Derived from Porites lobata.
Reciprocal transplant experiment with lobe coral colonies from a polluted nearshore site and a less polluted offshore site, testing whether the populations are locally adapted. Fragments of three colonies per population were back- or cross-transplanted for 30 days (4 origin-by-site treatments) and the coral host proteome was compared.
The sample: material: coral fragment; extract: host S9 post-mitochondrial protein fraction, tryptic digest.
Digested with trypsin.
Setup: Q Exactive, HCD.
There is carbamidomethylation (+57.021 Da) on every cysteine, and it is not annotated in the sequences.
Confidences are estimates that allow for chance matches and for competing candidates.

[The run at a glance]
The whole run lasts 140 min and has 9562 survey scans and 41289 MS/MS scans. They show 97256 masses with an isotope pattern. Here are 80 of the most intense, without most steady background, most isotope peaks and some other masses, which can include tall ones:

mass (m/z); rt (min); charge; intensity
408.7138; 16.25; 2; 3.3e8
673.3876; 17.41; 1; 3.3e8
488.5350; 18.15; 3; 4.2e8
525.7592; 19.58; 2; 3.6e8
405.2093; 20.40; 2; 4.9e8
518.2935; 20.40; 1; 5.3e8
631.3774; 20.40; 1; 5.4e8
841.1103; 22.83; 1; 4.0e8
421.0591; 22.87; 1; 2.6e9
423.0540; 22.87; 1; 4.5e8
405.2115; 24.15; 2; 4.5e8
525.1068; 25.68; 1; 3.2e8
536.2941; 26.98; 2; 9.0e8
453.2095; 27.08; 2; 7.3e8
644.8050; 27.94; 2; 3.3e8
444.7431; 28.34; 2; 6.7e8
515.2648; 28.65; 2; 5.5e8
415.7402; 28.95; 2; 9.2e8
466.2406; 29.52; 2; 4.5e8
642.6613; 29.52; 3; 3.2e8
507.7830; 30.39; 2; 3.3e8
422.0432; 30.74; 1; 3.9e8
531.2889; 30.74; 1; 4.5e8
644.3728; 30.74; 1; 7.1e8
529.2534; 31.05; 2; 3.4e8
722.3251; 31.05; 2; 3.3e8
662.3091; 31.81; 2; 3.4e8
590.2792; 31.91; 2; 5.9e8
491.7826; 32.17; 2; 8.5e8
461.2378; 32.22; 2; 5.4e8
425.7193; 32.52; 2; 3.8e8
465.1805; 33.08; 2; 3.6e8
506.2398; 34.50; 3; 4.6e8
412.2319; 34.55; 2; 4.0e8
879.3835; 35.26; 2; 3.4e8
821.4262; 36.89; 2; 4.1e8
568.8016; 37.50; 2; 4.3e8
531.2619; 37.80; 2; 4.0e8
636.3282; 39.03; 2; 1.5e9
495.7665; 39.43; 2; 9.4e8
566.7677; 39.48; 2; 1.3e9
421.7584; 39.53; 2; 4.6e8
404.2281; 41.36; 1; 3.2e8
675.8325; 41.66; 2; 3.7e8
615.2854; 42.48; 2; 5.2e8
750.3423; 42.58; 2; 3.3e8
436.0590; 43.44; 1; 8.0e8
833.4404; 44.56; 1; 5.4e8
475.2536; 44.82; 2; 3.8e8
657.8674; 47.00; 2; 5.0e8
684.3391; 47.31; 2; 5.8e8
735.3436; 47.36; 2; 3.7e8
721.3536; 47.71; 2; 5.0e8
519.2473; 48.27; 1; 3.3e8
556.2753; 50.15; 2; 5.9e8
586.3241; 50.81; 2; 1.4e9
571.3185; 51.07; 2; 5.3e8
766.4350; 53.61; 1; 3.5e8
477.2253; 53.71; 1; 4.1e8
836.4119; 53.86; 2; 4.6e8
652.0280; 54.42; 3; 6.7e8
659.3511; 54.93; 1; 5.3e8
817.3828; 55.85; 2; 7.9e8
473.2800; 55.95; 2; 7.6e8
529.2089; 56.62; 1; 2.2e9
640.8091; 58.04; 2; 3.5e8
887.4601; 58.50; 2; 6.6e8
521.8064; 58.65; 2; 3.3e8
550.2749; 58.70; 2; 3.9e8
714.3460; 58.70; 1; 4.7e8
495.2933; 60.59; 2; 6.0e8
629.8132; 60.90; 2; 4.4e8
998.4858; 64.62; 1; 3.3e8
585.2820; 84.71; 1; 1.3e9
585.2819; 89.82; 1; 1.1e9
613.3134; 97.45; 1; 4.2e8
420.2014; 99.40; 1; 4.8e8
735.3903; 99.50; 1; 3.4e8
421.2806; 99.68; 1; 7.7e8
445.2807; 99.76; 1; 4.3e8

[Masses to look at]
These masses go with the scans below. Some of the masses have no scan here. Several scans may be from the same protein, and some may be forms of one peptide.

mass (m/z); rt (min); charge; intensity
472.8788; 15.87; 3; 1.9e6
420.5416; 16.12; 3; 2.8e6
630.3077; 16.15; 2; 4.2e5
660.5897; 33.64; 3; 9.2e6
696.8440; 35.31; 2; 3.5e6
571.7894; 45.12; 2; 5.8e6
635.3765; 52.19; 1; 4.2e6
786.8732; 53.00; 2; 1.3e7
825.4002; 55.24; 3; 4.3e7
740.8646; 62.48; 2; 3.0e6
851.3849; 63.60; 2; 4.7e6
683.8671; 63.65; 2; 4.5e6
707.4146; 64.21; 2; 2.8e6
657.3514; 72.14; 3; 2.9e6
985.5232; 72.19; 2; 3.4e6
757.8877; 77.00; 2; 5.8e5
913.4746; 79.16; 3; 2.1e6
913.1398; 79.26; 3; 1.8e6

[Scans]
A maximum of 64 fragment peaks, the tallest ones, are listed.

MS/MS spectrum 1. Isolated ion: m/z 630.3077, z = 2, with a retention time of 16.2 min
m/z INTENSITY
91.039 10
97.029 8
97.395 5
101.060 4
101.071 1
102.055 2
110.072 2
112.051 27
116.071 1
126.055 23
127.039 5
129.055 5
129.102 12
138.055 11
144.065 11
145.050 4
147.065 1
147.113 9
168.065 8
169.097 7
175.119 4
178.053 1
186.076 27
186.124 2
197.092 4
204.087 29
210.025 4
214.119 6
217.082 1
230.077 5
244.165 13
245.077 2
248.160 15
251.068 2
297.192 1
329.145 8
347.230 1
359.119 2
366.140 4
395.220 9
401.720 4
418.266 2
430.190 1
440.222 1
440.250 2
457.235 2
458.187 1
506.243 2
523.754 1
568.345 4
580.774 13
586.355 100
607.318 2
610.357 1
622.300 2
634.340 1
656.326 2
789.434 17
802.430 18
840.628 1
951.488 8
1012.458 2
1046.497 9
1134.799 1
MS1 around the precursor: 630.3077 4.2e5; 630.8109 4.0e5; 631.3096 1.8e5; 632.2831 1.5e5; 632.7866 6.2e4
Interpretation: VNDEPAKEETK (0.99)
Annotation: y1 at 147.11, y2 at 248.16, y4 at 506.24, y5 at 634.34, y7 at 802.43, y7++ at 401.72, y9 at 1046.50, y9++ at 523.75, y10++ at 580.77, b2 at 214.12, b3 at 329.15, b4 at 458.19, b9 at 1012.46, y1-H2O at 129.10, y8-H2O++ at 457.24, b2-NH3 at 197.09, a2 at 186.12, a4 at 430.19, imm(E) at 102.06

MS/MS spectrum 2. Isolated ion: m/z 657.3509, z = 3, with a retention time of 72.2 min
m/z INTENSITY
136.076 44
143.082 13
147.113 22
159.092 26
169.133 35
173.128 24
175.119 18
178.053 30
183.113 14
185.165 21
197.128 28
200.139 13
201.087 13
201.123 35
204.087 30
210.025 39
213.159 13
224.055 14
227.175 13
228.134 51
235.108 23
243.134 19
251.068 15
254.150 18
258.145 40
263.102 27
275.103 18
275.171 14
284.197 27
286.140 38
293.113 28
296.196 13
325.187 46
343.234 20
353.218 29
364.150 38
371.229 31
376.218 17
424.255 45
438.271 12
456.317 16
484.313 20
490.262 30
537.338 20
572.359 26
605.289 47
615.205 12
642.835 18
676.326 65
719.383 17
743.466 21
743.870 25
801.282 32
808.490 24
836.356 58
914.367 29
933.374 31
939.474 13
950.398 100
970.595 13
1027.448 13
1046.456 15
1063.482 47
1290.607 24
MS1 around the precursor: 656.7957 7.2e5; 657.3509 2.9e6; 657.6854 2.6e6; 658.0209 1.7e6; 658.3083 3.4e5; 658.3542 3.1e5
Interpretation: none found

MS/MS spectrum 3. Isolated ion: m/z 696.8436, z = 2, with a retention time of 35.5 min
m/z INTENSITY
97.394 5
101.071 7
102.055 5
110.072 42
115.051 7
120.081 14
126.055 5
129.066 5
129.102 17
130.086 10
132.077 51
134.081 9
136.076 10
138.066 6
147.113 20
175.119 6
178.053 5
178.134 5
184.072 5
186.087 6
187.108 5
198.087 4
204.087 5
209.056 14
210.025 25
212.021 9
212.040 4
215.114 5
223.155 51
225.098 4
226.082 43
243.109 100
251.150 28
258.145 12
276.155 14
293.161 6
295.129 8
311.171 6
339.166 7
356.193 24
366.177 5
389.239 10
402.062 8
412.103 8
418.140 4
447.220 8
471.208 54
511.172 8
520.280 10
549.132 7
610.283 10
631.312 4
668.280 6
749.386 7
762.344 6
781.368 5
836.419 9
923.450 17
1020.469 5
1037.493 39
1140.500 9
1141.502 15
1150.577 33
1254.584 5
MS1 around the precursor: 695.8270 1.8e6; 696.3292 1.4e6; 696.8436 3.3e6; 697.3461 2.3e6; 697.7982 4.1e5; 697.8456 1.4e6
Interpretation: NQINSSTQMIEK (0.99)
Annotation: y1 at 147.11, y2 at 276.16, y3 at 389.24, y4 at 520.28, y6 at 749.39, y7 at 836.42, y8 at 923.45, y9 at 1037.49, y10 at 1150.58, b2 at 243.11, b3 at 356.19, y1-H2O at 129.10, y1-NH3 at 130.09, y2-H2O at 258.15, y5-NH3 at 631.31, y9-NH3 at 1020.47, b2-H2O at 225.10, b2-NH3 at 226.08, b3-NH3 at 339.17, a2 at 215.11, imm(Q) at 101.07, imm(E) at 102.06

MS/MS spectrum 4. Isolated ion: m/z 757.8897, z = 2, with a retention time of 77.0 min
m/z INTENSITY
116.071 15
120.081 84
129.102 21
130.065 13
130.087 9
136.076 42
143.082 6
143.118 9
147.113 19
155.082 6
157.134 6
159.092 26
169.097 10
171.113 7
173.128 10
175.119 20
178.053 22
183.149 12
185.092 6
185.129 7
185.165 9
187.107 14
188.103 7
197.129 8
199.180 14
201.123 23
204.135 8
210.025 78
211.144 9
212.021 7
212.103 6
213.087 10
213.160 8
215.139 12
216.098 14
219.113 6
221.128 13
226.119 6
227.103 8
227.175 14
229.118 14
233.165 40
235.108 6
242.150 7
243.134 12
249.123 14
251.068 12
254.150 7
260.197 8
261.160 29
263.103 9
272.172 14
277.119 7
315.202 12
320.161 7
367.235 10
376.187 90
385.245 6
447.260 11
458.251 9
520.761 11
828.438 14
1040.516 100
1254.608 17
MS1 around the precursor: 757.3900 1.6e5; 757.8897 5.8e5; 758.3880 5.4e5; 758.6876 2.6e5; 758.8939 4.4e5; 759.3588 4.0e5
Interpretation: LFDVPDQIEWPR (0.80)
Annotation: y1 at 175.12, y2 at 272.17, y3 at 458.25, y6 at 828.44, y8 at 1040.52, y8++ at 520.76, y10 at 1254.61, b2 at 261.16, b3 at 376.19, a2 at 233.17, PD-CO internal at 185.09, VP internal at 197.13, PD internal at 213.09, IE-CO internal at 215.14, FD-CO internal at 235.11, QI internal at 242.15, IE internal at 243.13, FD internal at 263.10, imm(F) at 120.08, imm(W) at 159.09

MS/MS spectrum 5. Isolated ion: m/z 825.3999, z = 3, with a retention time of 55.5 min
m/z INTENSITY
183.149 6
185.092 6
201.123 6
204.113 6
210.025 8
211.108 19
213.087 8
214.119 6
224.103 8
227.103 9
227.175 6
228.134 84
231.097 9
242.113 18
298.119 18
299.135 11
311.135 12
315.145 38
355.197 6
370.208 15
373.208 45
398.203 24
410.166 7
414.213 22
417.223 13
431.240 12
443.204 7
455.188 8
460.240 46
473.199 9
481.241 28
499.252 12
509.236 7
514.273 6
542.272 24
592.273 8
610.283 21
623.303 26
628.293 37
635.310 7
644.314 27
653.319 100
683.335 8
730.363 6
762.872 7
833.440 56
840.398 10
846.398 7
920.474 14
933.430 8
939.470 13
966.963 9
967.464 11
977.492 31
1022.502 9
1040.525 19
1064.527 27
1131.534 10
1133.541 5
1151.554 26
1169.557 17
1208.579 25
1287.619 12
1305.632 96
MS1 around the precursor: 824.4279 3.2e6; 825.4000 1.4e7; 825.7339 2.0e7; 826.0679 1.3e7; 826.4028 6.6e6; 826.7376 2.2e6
Interpretation: no confident match

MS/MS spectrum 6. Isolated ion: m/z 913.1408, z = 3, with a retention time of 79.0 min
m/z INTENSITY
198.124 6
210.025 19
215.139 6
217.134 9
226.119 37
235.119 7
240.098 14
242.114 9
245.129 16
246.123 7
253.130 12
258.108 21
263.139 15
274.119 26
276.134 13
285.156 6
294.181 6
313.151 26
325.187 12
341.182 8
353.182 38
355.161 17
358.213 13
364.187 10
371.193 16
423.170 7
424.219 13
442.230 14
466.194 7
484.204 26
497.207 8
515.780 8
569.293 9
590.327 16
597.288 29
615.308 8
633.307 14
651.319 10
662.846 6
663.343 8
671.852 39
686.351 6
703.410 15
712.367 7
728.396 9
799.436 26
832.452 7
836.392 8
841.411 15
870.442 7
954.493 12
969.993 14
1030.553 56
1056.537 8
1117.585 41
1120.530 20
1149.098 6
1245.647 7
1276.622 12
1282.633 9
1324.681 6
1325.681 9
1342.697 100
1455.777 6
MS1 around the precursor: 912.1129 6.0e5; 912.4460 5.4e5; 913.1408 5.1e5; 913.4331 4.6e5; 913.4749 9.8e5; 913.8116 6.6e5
Interpretation: EQLAPFLPAGEELPQSPTELSNTLR (0.99)
Annotation: y5 at 590.33, y6 at 703.41, y7 at 832.45, y9 at 1030.55, y9++ at 515.78, y10 at 1117.59, y11 at 1245.65, y12 at 1342.70, y12++ at 671.85, y13 at 1455.78, y13++ at 728.40, y18++ at 969.99, b2 at 258.11, b3 at 371.19, b4 at 442.23, b6 at 686.35, b7 at 799.44, b12 at 1282.63, y12-H2O at 1324.68, y12-NH3 at 1325.68, y12-H2O++ at 662.85, y12-NH3++ at 663.34, b2-H2O at 240.10, b3-H2O at 353.18, b4-H2O at 424.22, PQ-CO internal at 198.12, TL internal at 215.14, PF-CO internal at 217.13, PQ internal at 226.12, PF internal at 245.13, PQS internal at 313.15, PAGE internal at 355.16, PFL internal at 358.21, PAGEE internal at 484.20, PAGEEL internal at 597.29

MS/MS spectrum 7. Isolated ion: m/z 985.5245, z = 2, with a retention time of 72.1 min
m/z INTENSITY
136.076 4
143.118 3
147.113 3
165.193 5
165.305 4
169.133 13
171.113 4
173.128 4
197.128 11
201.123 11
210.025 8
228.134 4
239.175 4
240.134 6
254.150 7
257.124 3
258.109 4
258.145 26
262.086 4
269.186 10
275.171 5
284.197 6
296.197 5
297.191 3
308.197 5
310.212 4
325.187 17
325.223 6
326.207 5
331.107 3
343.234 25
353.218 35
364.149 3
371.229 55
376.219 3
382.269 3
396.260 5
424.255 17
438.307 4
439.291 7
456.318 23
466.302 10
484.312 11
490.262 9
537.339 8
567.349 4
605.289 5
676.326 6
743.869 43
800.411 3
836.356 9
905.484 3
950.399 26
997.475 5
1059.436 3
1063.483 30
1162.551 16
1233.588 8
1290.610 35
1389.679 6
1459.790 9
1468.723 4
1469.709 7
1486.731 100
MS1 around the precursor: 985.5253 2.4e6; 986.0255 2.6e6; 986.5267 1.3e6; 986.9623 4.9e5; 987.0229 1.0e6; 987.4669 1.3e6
Interpretation: unknown

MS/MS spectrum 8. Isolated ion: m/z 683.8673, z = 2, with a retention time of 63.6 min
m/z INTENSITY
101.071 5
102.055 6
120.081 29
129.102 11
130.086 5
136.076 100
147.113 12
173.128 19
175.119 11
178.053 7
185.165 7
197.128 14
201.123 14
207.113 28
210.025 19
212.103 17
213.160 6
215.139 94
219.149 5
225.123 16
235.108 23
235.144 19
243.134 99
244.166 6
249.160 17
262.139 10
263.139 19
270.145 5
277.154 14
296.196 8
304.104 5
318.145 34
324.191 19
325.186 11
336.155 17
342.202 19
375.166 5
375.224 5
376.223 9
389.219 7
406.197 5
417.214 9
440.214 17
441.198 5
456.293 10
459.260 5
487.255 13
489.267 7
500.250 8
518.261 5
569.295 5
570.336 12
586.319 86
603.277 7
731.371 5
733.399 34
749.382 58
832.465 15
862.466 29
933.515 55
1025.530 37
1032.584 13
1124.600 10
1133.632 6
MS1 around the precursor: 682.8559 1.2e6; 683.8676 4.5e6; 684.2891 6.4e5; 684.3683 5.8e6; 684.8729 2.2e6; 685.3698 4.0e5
Interpretation: ELVYLYPNIDK (0.99)
Annotation: y1 at 147.11, y2 at 262.14, y3 at 375.22, y4 at 489.27, y5 at 586.32, y6 at 749.38, y7 at 862.47, y8 at 1025.53, y9 at 1124.60, b2 at 243.13, b3 at 342.20, y1-H2O at 129.10, y1-NH3 at 130.09, y5-NH3 at 569.30, y6-H2O at 731.37, b2-H2O at 225.12, b3-H2O at 324.19, b4-H2O at 487.26, a1 at 102.06, a2 at 215.14, LV-CO internal at 185.17, PN internal at 212.10, LV internal at 213.16, VY-CO internal at 235.14, YL-CO internal at 249.16, VY internal at 263.14, YL internal at 277.15, PNI internal at 325.19, YPN internal at 375.17, LVY internal at 376.22, PNID internal at 440.21, imm(Y) at 136.08
Further peaks fit a co-eluting peptide: SFTVTVYNPIAR (2+), giving y1 at 175.12, b2 at 235.11, b3 at 336.16, y4 at 456.29, y5 at 570.34, y6 at 733.40, y7 at 832.47, y8 at 933.52, y9 at 1032.58, y10 at 1133.63

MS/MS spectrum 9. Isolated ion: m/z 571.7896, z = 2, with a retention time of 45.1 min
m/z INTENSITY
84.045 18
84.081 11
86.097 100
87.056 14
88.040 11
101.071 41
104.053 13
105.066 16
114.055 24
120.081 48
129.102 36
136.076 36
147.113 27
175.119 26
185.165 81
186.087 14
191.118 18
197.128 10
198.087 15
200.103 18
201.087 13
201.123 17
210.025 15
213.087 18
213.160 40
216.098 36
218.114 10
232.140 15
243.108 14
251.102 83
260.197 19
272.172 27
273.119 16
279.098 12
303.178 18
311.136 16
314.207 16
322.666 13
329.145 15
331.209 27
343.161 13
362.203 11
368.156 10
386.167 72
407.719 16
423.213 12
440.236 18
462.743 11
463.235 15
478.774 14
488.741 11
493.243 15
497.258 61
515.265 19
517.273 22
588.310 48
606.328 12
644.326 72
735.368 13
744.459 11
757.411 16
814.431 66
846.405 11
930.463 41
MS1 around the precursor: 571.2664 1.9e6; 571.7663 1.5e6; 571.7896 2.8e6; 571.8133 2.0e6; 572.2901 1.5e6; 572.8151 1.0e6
Interpretation: (+42.01)-ASQGLFGHAGR (0.99)
Annotation: y1 at 175.12, y2 at 232.14, y3 at 303.18, y4 at 440.24, y5 at 497.26, y6 at 644.33, y6++ at 322.67, y7 at 757.41, y8 at 814.43, y8++ at 407.72, y10++ at 515.27, b1 at 114.06, b2 at 201.09, b3 at 329.15, b4 at 386.17, y4-NH3 at 423.21, y9-NH3++ at 463.24, b3-H2O at 311.14, b4-H2O at 368.16, QG internal at 186.09, SQ-H2O internal at 198.09, SQ internal at 216.10, SQG internal at 273.12, imm(Q-NH3) at 84.05, imm(L/I) at 86.10, imm(Q) at 101.07, imm(F) at 120.08
Further peaks fit a co-eluting peptide: DYQELMNTK (2+), giving y1 at 147.11, b2 at 279.10, y3 at 362.20, y4 at 493.24, y5 at 606.33, y6 at 735.37

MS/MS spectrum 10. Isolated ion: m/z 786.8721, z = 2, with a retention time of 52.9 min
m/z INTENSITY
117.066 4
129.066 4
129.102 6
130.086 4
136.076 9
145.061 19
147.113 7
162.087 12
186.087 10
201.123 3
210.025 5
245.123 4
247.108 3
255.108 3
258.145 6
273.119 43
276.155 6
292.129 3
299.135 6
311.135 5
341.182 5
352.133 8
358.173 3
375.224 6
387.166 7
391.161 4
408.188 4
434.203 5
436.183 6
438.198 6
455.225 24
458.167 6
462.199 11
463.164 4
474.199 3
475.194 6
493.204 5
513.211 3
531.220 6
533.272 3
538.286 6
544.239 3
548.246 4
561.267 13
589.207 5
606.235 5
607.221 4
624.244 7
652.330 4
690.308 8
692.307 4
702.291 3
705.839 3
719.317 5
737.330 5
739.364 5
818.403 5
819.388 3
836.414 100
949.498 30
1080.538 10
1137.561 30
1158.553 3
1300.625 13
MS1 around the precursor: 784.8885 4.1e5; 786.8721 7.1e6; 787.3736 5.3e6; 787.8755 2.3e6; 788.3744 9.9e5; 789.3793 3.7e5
Interpretation: SGQYGMLPSNYVEK (0.99)
Annotation: y1 at 147.11, y2 at 276.16, y3 at 375.22, y4 at 538.29, y5 at 652.33, y6 at 739.36, y7 at 836.41, y8 at 949.50, y9 at 1080.54, y10 at 1137.56, y11 at 1300.63, b2 at 145.06, b3 at 273.12, b4 at 436.18, b5 at 493.20, b6 at 624.24, b7 at 737.33, y1-H2O at 129.10, y1-NH3 at 130.09, y2-H2O at 258.15, y7-H2O at 818.40, y7-NH3 at 819.39, y12-H2O++ at 705.84, b3-H2O at 255.11, b5-H2O at 475.19, b6-H2O at 606.24, b6-NH3 at 607.22, b7-H2O at 719.32, a2 at 117.07, a3 at 245.12, a4 at 408.19, GQ internal at 186.09, QY internal at 292.13, PSN internal at 299.14, YGM internal at 352.13, PSNY internal at 462.20, PSNYV internal at 561.27, PSNYVE internal at 690.31, imm(Y) at 136.08

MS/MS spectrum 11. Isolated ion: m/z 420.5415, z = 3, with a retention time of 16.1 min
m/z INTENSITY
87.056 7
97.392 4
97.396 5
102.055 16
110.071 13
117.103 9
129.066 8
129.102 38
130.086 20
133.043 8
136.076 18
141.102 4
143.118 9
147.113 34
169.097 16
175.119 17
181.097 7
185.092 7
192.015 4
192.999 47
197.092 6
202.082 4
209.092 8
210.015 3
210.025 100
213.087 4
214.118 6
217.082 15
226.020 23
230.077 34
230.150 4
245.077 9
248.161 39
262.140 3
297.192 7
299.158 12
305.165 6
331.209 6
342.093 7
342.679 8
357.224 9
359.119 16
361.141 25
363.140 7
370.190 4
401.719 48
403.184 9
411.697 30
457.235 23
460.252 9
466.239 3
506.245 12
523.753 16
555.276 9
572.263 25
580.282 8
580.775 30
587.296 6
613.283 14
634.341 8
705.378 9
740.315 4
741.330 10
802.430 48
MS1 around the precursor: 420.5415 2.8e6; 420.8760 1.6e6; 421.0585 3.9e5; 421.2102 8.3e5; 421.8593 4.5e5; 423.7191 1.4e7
Same neutral mass as scan 1, at another charge and at about the same time. Shared peaks include scan 1's y1, y2, y4, y5, y7, y7++, y9++ and y10++.
Interpretation: VNDEPAKEETK (0.99)
Annotation: y1 at 147.11, y2 at 248.16, y4 at 506.25, y5 at 634.34, y6 at 705.38, y7 at 802.43, y7++ at 401.72, y8++ at 466.24, y9++ at 523.75, y10++ at 580.78, b2 at 214.12, y1-H2O at 129.10, y1-NH3 at 130.09, y2-H2O at 230.15, y8-H2O++ at 457.24, y10-NH3++ at 572.26, b2-NH3 at 197.09, PAK internal at 297.19, NDE internal at 359.12, PAKEE internal at 555.28, imm(N) at 87.06, imm(E) at 102.06

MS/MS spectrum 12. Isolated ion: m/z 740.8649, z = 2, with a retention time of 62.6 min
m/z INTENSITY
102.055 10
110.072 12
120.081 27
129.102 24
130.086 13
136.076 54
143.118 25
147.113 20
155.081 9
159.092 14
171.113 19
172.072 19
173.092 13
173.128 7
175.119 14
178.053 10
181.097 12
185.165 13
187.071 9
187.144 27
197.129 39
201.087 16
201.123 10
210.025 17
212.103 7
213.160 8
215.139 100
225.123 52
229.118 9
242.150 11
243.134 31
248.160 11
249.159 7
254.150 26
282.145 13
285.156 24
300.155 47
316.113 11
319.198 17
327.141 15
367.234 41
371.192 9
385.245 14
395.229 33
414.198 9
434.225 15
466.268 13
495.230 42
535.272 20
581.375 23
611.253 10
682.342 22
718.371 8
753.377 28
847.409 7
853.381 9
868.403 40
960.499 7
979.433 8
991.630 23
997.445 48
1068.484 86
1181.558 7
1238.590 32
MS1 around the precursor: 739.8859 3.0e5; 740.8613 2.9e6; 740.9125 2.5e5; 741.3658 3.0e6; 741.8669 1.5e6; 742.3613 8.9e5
Interpretation: ELGLAEDAFTDATK (0.99)
Annotation: y1 at 147.11, y2 at 248.16, y3 at 319.20, y4 at 434.23, y5 at 535.27, y6 at 682.34, y7 at 753.38, y8 at 868.40, y9 at 997.45, y10 at 1068.48, y11 at 1181.56, y12 at 1238.59, b2 at 243.13, b3 at 300.16, y1-H2O at 129.10, y1-NH3 at 130.09, y9-H2O at 979.43, b2-H2O at 225.12, b3-H2O at 282.15, b4-H2O at 395.23, b5-H2O at 466.27, a1 at 102.06, a2 at 215.14, LG-CO internal at 143.12, AT-H2O internal at 155.08, LG internal at 171.11, AT internal at 173.09, DA internal at 187.07, AE internal at 201.09, GLA internal at 242.15, AED internal at 316.11, GLAE internal at 371.19, imm(F) at 120.08

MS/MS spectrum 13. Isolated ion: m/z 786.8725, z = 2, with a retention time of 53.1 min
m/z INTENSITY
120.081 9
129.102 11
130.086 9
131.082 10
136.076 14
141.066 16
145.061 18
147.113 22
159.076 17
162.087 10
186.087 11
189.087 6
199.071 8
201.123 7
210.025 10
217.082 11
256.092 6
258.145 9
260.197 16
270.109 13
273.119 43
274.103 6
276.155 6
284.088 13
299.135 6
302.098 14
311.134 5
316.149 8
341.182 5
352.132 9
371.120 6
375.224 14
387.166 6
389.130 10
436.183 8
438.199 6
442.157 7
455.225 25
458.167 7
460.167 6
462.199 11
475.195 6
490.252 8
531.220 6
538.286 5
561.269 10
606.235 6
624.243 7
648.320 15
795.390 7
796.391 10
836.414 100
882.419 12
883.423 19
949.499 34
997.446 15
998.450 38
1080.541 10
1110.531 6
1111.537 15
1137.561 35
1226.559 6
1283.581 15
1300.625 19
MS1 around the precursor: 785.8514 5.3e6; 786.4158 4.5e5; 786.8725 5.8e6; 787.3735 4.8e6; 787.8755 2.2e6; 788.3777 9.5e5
Same precursor as scan 10 and at about the same time. The peaks in common include scan 10's y2, y3, y4, y7, y8, y9, y10 and y11.
Interpretation: SGQYGMLPSNYVEK (0.99)
Annotation: y1 at 147.11, y2 at 276.16, y3 at 375.22, y4 at 538.29, y7 at 836.41, y8 at 949.50, y9 at 1080.54, y10 at 1137.56, y11 at 1300.63, b2 at 145.06, b3 at 273.12, b4 at 436.18, b6 at 624.24, y1-H2O at 129.10, y1-NH3 at 130.09, y2-H2O at 258.15, b3-NH3 at 256.09, b5-H2O at 475.20, b6-H2O at 606.24, GQ internal at 186.09, PSN internal at 299.14, YGM internal at 352.13, PSNY internal at 462.20, PSNYV internal at 561.27, imm(Y) at 136.08
Further peaks fit a co-eluting peptide: ASEGDLDSFSADDIK (2+), giving b2 at 159.08, y2 at 260.20, b5 at 460.17, y4 at 490.25, y6 at 648.32, y7 at 795.39, y8 at 882.42, y9 at 997.45, y10 at 1110.53

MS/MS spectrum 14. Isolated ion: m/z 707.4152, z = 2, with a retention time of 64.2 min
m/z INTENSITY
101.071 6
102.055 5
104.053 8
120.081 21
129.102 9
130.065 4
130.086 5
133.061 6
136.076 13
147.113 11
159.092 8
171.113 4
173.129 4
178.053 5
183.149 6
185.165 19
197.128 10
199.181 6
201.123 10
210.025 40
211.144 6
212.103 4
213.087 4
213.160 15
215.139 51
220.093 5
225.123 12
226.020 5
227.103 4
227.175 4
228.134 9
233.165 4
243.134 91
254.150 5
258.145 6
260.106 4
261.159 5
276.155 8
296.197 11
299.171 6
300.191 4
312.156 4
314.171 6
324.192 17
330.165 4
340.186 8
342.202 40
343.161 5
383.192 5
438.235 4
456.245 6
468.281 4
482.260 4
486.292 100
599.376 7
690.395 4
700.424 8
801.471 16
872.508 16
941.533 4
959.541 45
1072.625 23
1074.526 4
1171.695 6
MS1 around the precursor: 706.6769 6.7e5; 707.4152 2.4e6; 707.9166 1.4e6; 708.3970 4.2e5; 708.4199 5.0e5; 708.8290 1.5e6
Interpretation: ELVISATTIPLEK (0.99)
Annotation: y1 at 147.11, y2 at 276.16, y4 at 486.29, y5 at 599.38, y6 at 700.42, y7 at 801.47, y8 at 872.51, y9 at 959.54, y10 at 1072.63, y11 at 1171.70, b2 at 243.13, b3 at 342.20, y1-H2O at 129.10, y1-NH3 at 130.09, y2-H2O at 258.15, y4-H2O at 468.28, y9-H2O at 941.53, b2-H2O at 225.12, b3-H2O at 324.19, a1 at 102.06, a2 at 215.14, IS-CO internal at 173.13, IP-CO internal at 183.15, LV-CO internal at 185.17, IS internal at 201.12, IP internal at 211.14, LV internal at 213.16, VIS internal at 300.19, PLE internal at 340.19

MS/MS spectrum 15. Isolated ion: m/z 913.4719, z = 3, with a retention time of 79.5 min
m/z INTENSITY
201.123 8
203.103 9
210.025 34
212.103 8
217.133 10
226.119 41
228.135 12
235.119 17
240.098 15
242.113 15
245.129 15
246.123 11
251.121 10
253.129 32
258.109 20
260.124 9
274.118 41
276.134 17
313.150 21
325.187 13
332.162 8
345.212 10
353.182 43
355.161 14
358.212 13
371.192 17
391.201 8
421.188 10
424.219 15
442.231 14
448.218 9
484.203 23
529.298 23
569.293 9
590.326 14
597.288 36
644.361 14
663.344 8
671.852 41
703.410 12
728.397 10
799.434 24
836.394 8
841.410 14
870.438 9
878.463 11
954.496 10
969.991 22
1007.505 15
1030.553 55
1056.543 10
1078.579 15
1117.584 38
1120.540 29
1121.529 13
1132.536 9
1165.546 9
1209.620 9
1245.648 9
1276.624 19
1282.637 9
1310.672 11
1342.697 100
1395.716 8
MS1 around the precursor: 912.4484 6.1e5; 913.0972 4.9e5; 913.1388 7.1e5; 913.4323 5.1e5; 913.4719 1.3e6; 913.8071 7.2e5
Interpretation: EQLAPFLPAGEELPQSPTELSNTLR as its M+1 isotope (0.90)
Annotation: y5 at 590.33, y6 at 703.41, y9 at 1030.55, y10 at 1117.58, y11 at 1245.65, y12 at 1342.70, y12++ at 671.85, y13++ at 728.40, y18++ at 969.99, b2 at 258.11, b3 at 371.19, b4 at 442.23, b7 at 799.43, b12 at 1282.64, b13 at 1395.72, y12-NH3++ at 663.34, b2-H2O at 240.10, b3-H2O at 353.18, b4-H2O at 424.22, LS internal at 201.12, PF-CO internal at 217.13, PQ internal at 226.12, PF internal at 245.13, PQS internal at 313.15, PAGE internal at 355.16, PFL internal at 358.21, PAGEE internal at 484.20, PAGEEL internal at 597.29

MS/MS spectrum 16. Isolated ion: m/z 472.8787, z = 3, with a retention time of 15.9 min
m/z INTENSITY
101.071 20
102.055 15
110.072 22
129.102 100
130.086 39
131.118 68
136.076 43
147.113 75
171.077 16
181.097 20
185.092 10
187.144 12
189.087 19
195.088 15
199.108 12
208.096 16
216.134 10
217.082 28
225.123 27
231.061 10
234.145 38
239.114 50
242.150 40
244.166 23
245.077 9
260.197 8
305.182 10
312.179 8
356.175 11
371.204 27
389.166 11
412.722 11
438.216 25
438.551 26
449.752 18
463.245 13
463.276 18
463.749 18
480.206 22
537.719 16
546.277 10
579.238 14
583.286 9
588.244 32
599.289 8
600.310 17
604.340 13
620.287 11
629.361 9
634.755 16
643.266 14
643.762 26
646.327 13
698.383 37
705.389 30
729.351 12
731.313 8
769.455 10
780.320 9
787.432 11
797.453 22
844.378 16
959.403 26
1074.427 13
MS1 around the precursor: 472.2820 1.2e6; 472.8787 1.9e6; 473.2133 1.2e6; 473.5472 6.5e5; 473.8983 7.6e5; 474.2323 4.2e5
Interpretation: LQTDDDEQTHSK (0.99)
Annotation: y1 at 147.11, y2 at 234.15, y3 at 371.20, y5 at 600.31, y6 at 729.35, y7 at 844.38, y8 at 959.40, y8++ at 480.21, y9 at 1074.43, y9++ at 537.72, y10++ at 588.24, b2 at 242.15, y1-H2O at 129.10, y1-NH3 at 130.09, y2-H2O at 216.13, y5-NH3 at 583.29, y6-H2O++ at 356.18, y10-H2O++ at 579.24, y11-H2O++ at 643.27, y11-NH3++ at 643.76, b2-NH3 at 225.12, imm(Q) at 101.07, imm(E) at 102.06, imm(H) at 110.07

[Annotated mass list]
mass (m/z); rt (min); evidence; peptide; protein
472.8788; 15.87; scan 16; LQTDDDEQTHSK; PDZ domain-containing protein (A0ABN8QE45)
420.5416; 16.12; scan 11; VNDEPAKEETK; PDZ domain-containing protein (A0ABN8QE45)
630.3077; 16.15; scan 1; VNDEPAKEETK; PDZ domain-containing protein (A0ABN8QE45)
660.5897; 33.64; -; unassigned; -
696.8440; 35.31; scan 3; NQINSSTQMIEK; Signal transducer and activator of transcription (A0ABN8NSW8)
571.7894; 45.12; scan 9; (+42.01)-ASQGLFGHAGR; Adhesion regulating molecule 1 (A0ABN8Q341)
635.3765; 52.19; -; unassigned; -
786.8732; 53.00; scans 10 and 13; SGQYGMLPSNYVEK; LIM and SH3 domain protein 1 (A0ABN8QHP4)
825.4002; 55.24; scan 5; unassigned; -
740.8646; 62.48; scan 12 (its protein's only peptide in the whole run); ELGLAEDAFTDATK; Cytosol aminopeptidase (A0ABN8MU30) (rests on one peptide)
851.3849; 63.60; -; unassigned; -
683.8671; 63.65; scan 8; ELVYLYPNIDK; Signal transducer and activator of transcription (A0ABN8NSW8)
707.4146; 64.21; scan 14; ELVISATTIPLEK; Signal transducer and activator of transcription (A0ABN8NSW8)
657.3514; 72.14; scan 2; unassigned; -
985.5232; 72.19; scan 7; unassigned; -
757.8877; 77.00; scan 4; LFDVPDQIEWPR (uncertain); Signal transducer and activator of transcription (A0ABN8NSW8), if the peptide is right
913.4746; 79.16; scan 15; EQLAPFLPAGEELPQSPTELSNTLR as its M+1 isotope; Adhesion regulating molecule 1 (A0ABN8Q341)
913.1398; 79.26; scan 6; EQLAPFLPAGEELPQSPTELSNTLR; Adhesion regulating molecule 1 (A0ABN8Q341)

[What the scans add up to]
- Scans 1, 11 and 16: 2 peptides of PDZ domain-containing protein (PLOB_00004219, A0ABN8QE45). These scans cover residues 420-431 and 862-872 of its 1446 residues.
- Scans 3, 8 and 14: 3 peptides of Signal transducer and activator of transcription (PLOB_00028360, A0ABN8NSW8). These scans cover residues 132-144, 214-225 and 694-704 of its 866 residues. Scan 4 may belong here too.
- Scans 6, 9 and 15: 2 peptides of Adhesion regulating molecule 1 (PLOB_00001337, A0ABN8Q341). These scans cover residues 2-12 and 298-322 of its 415 residues.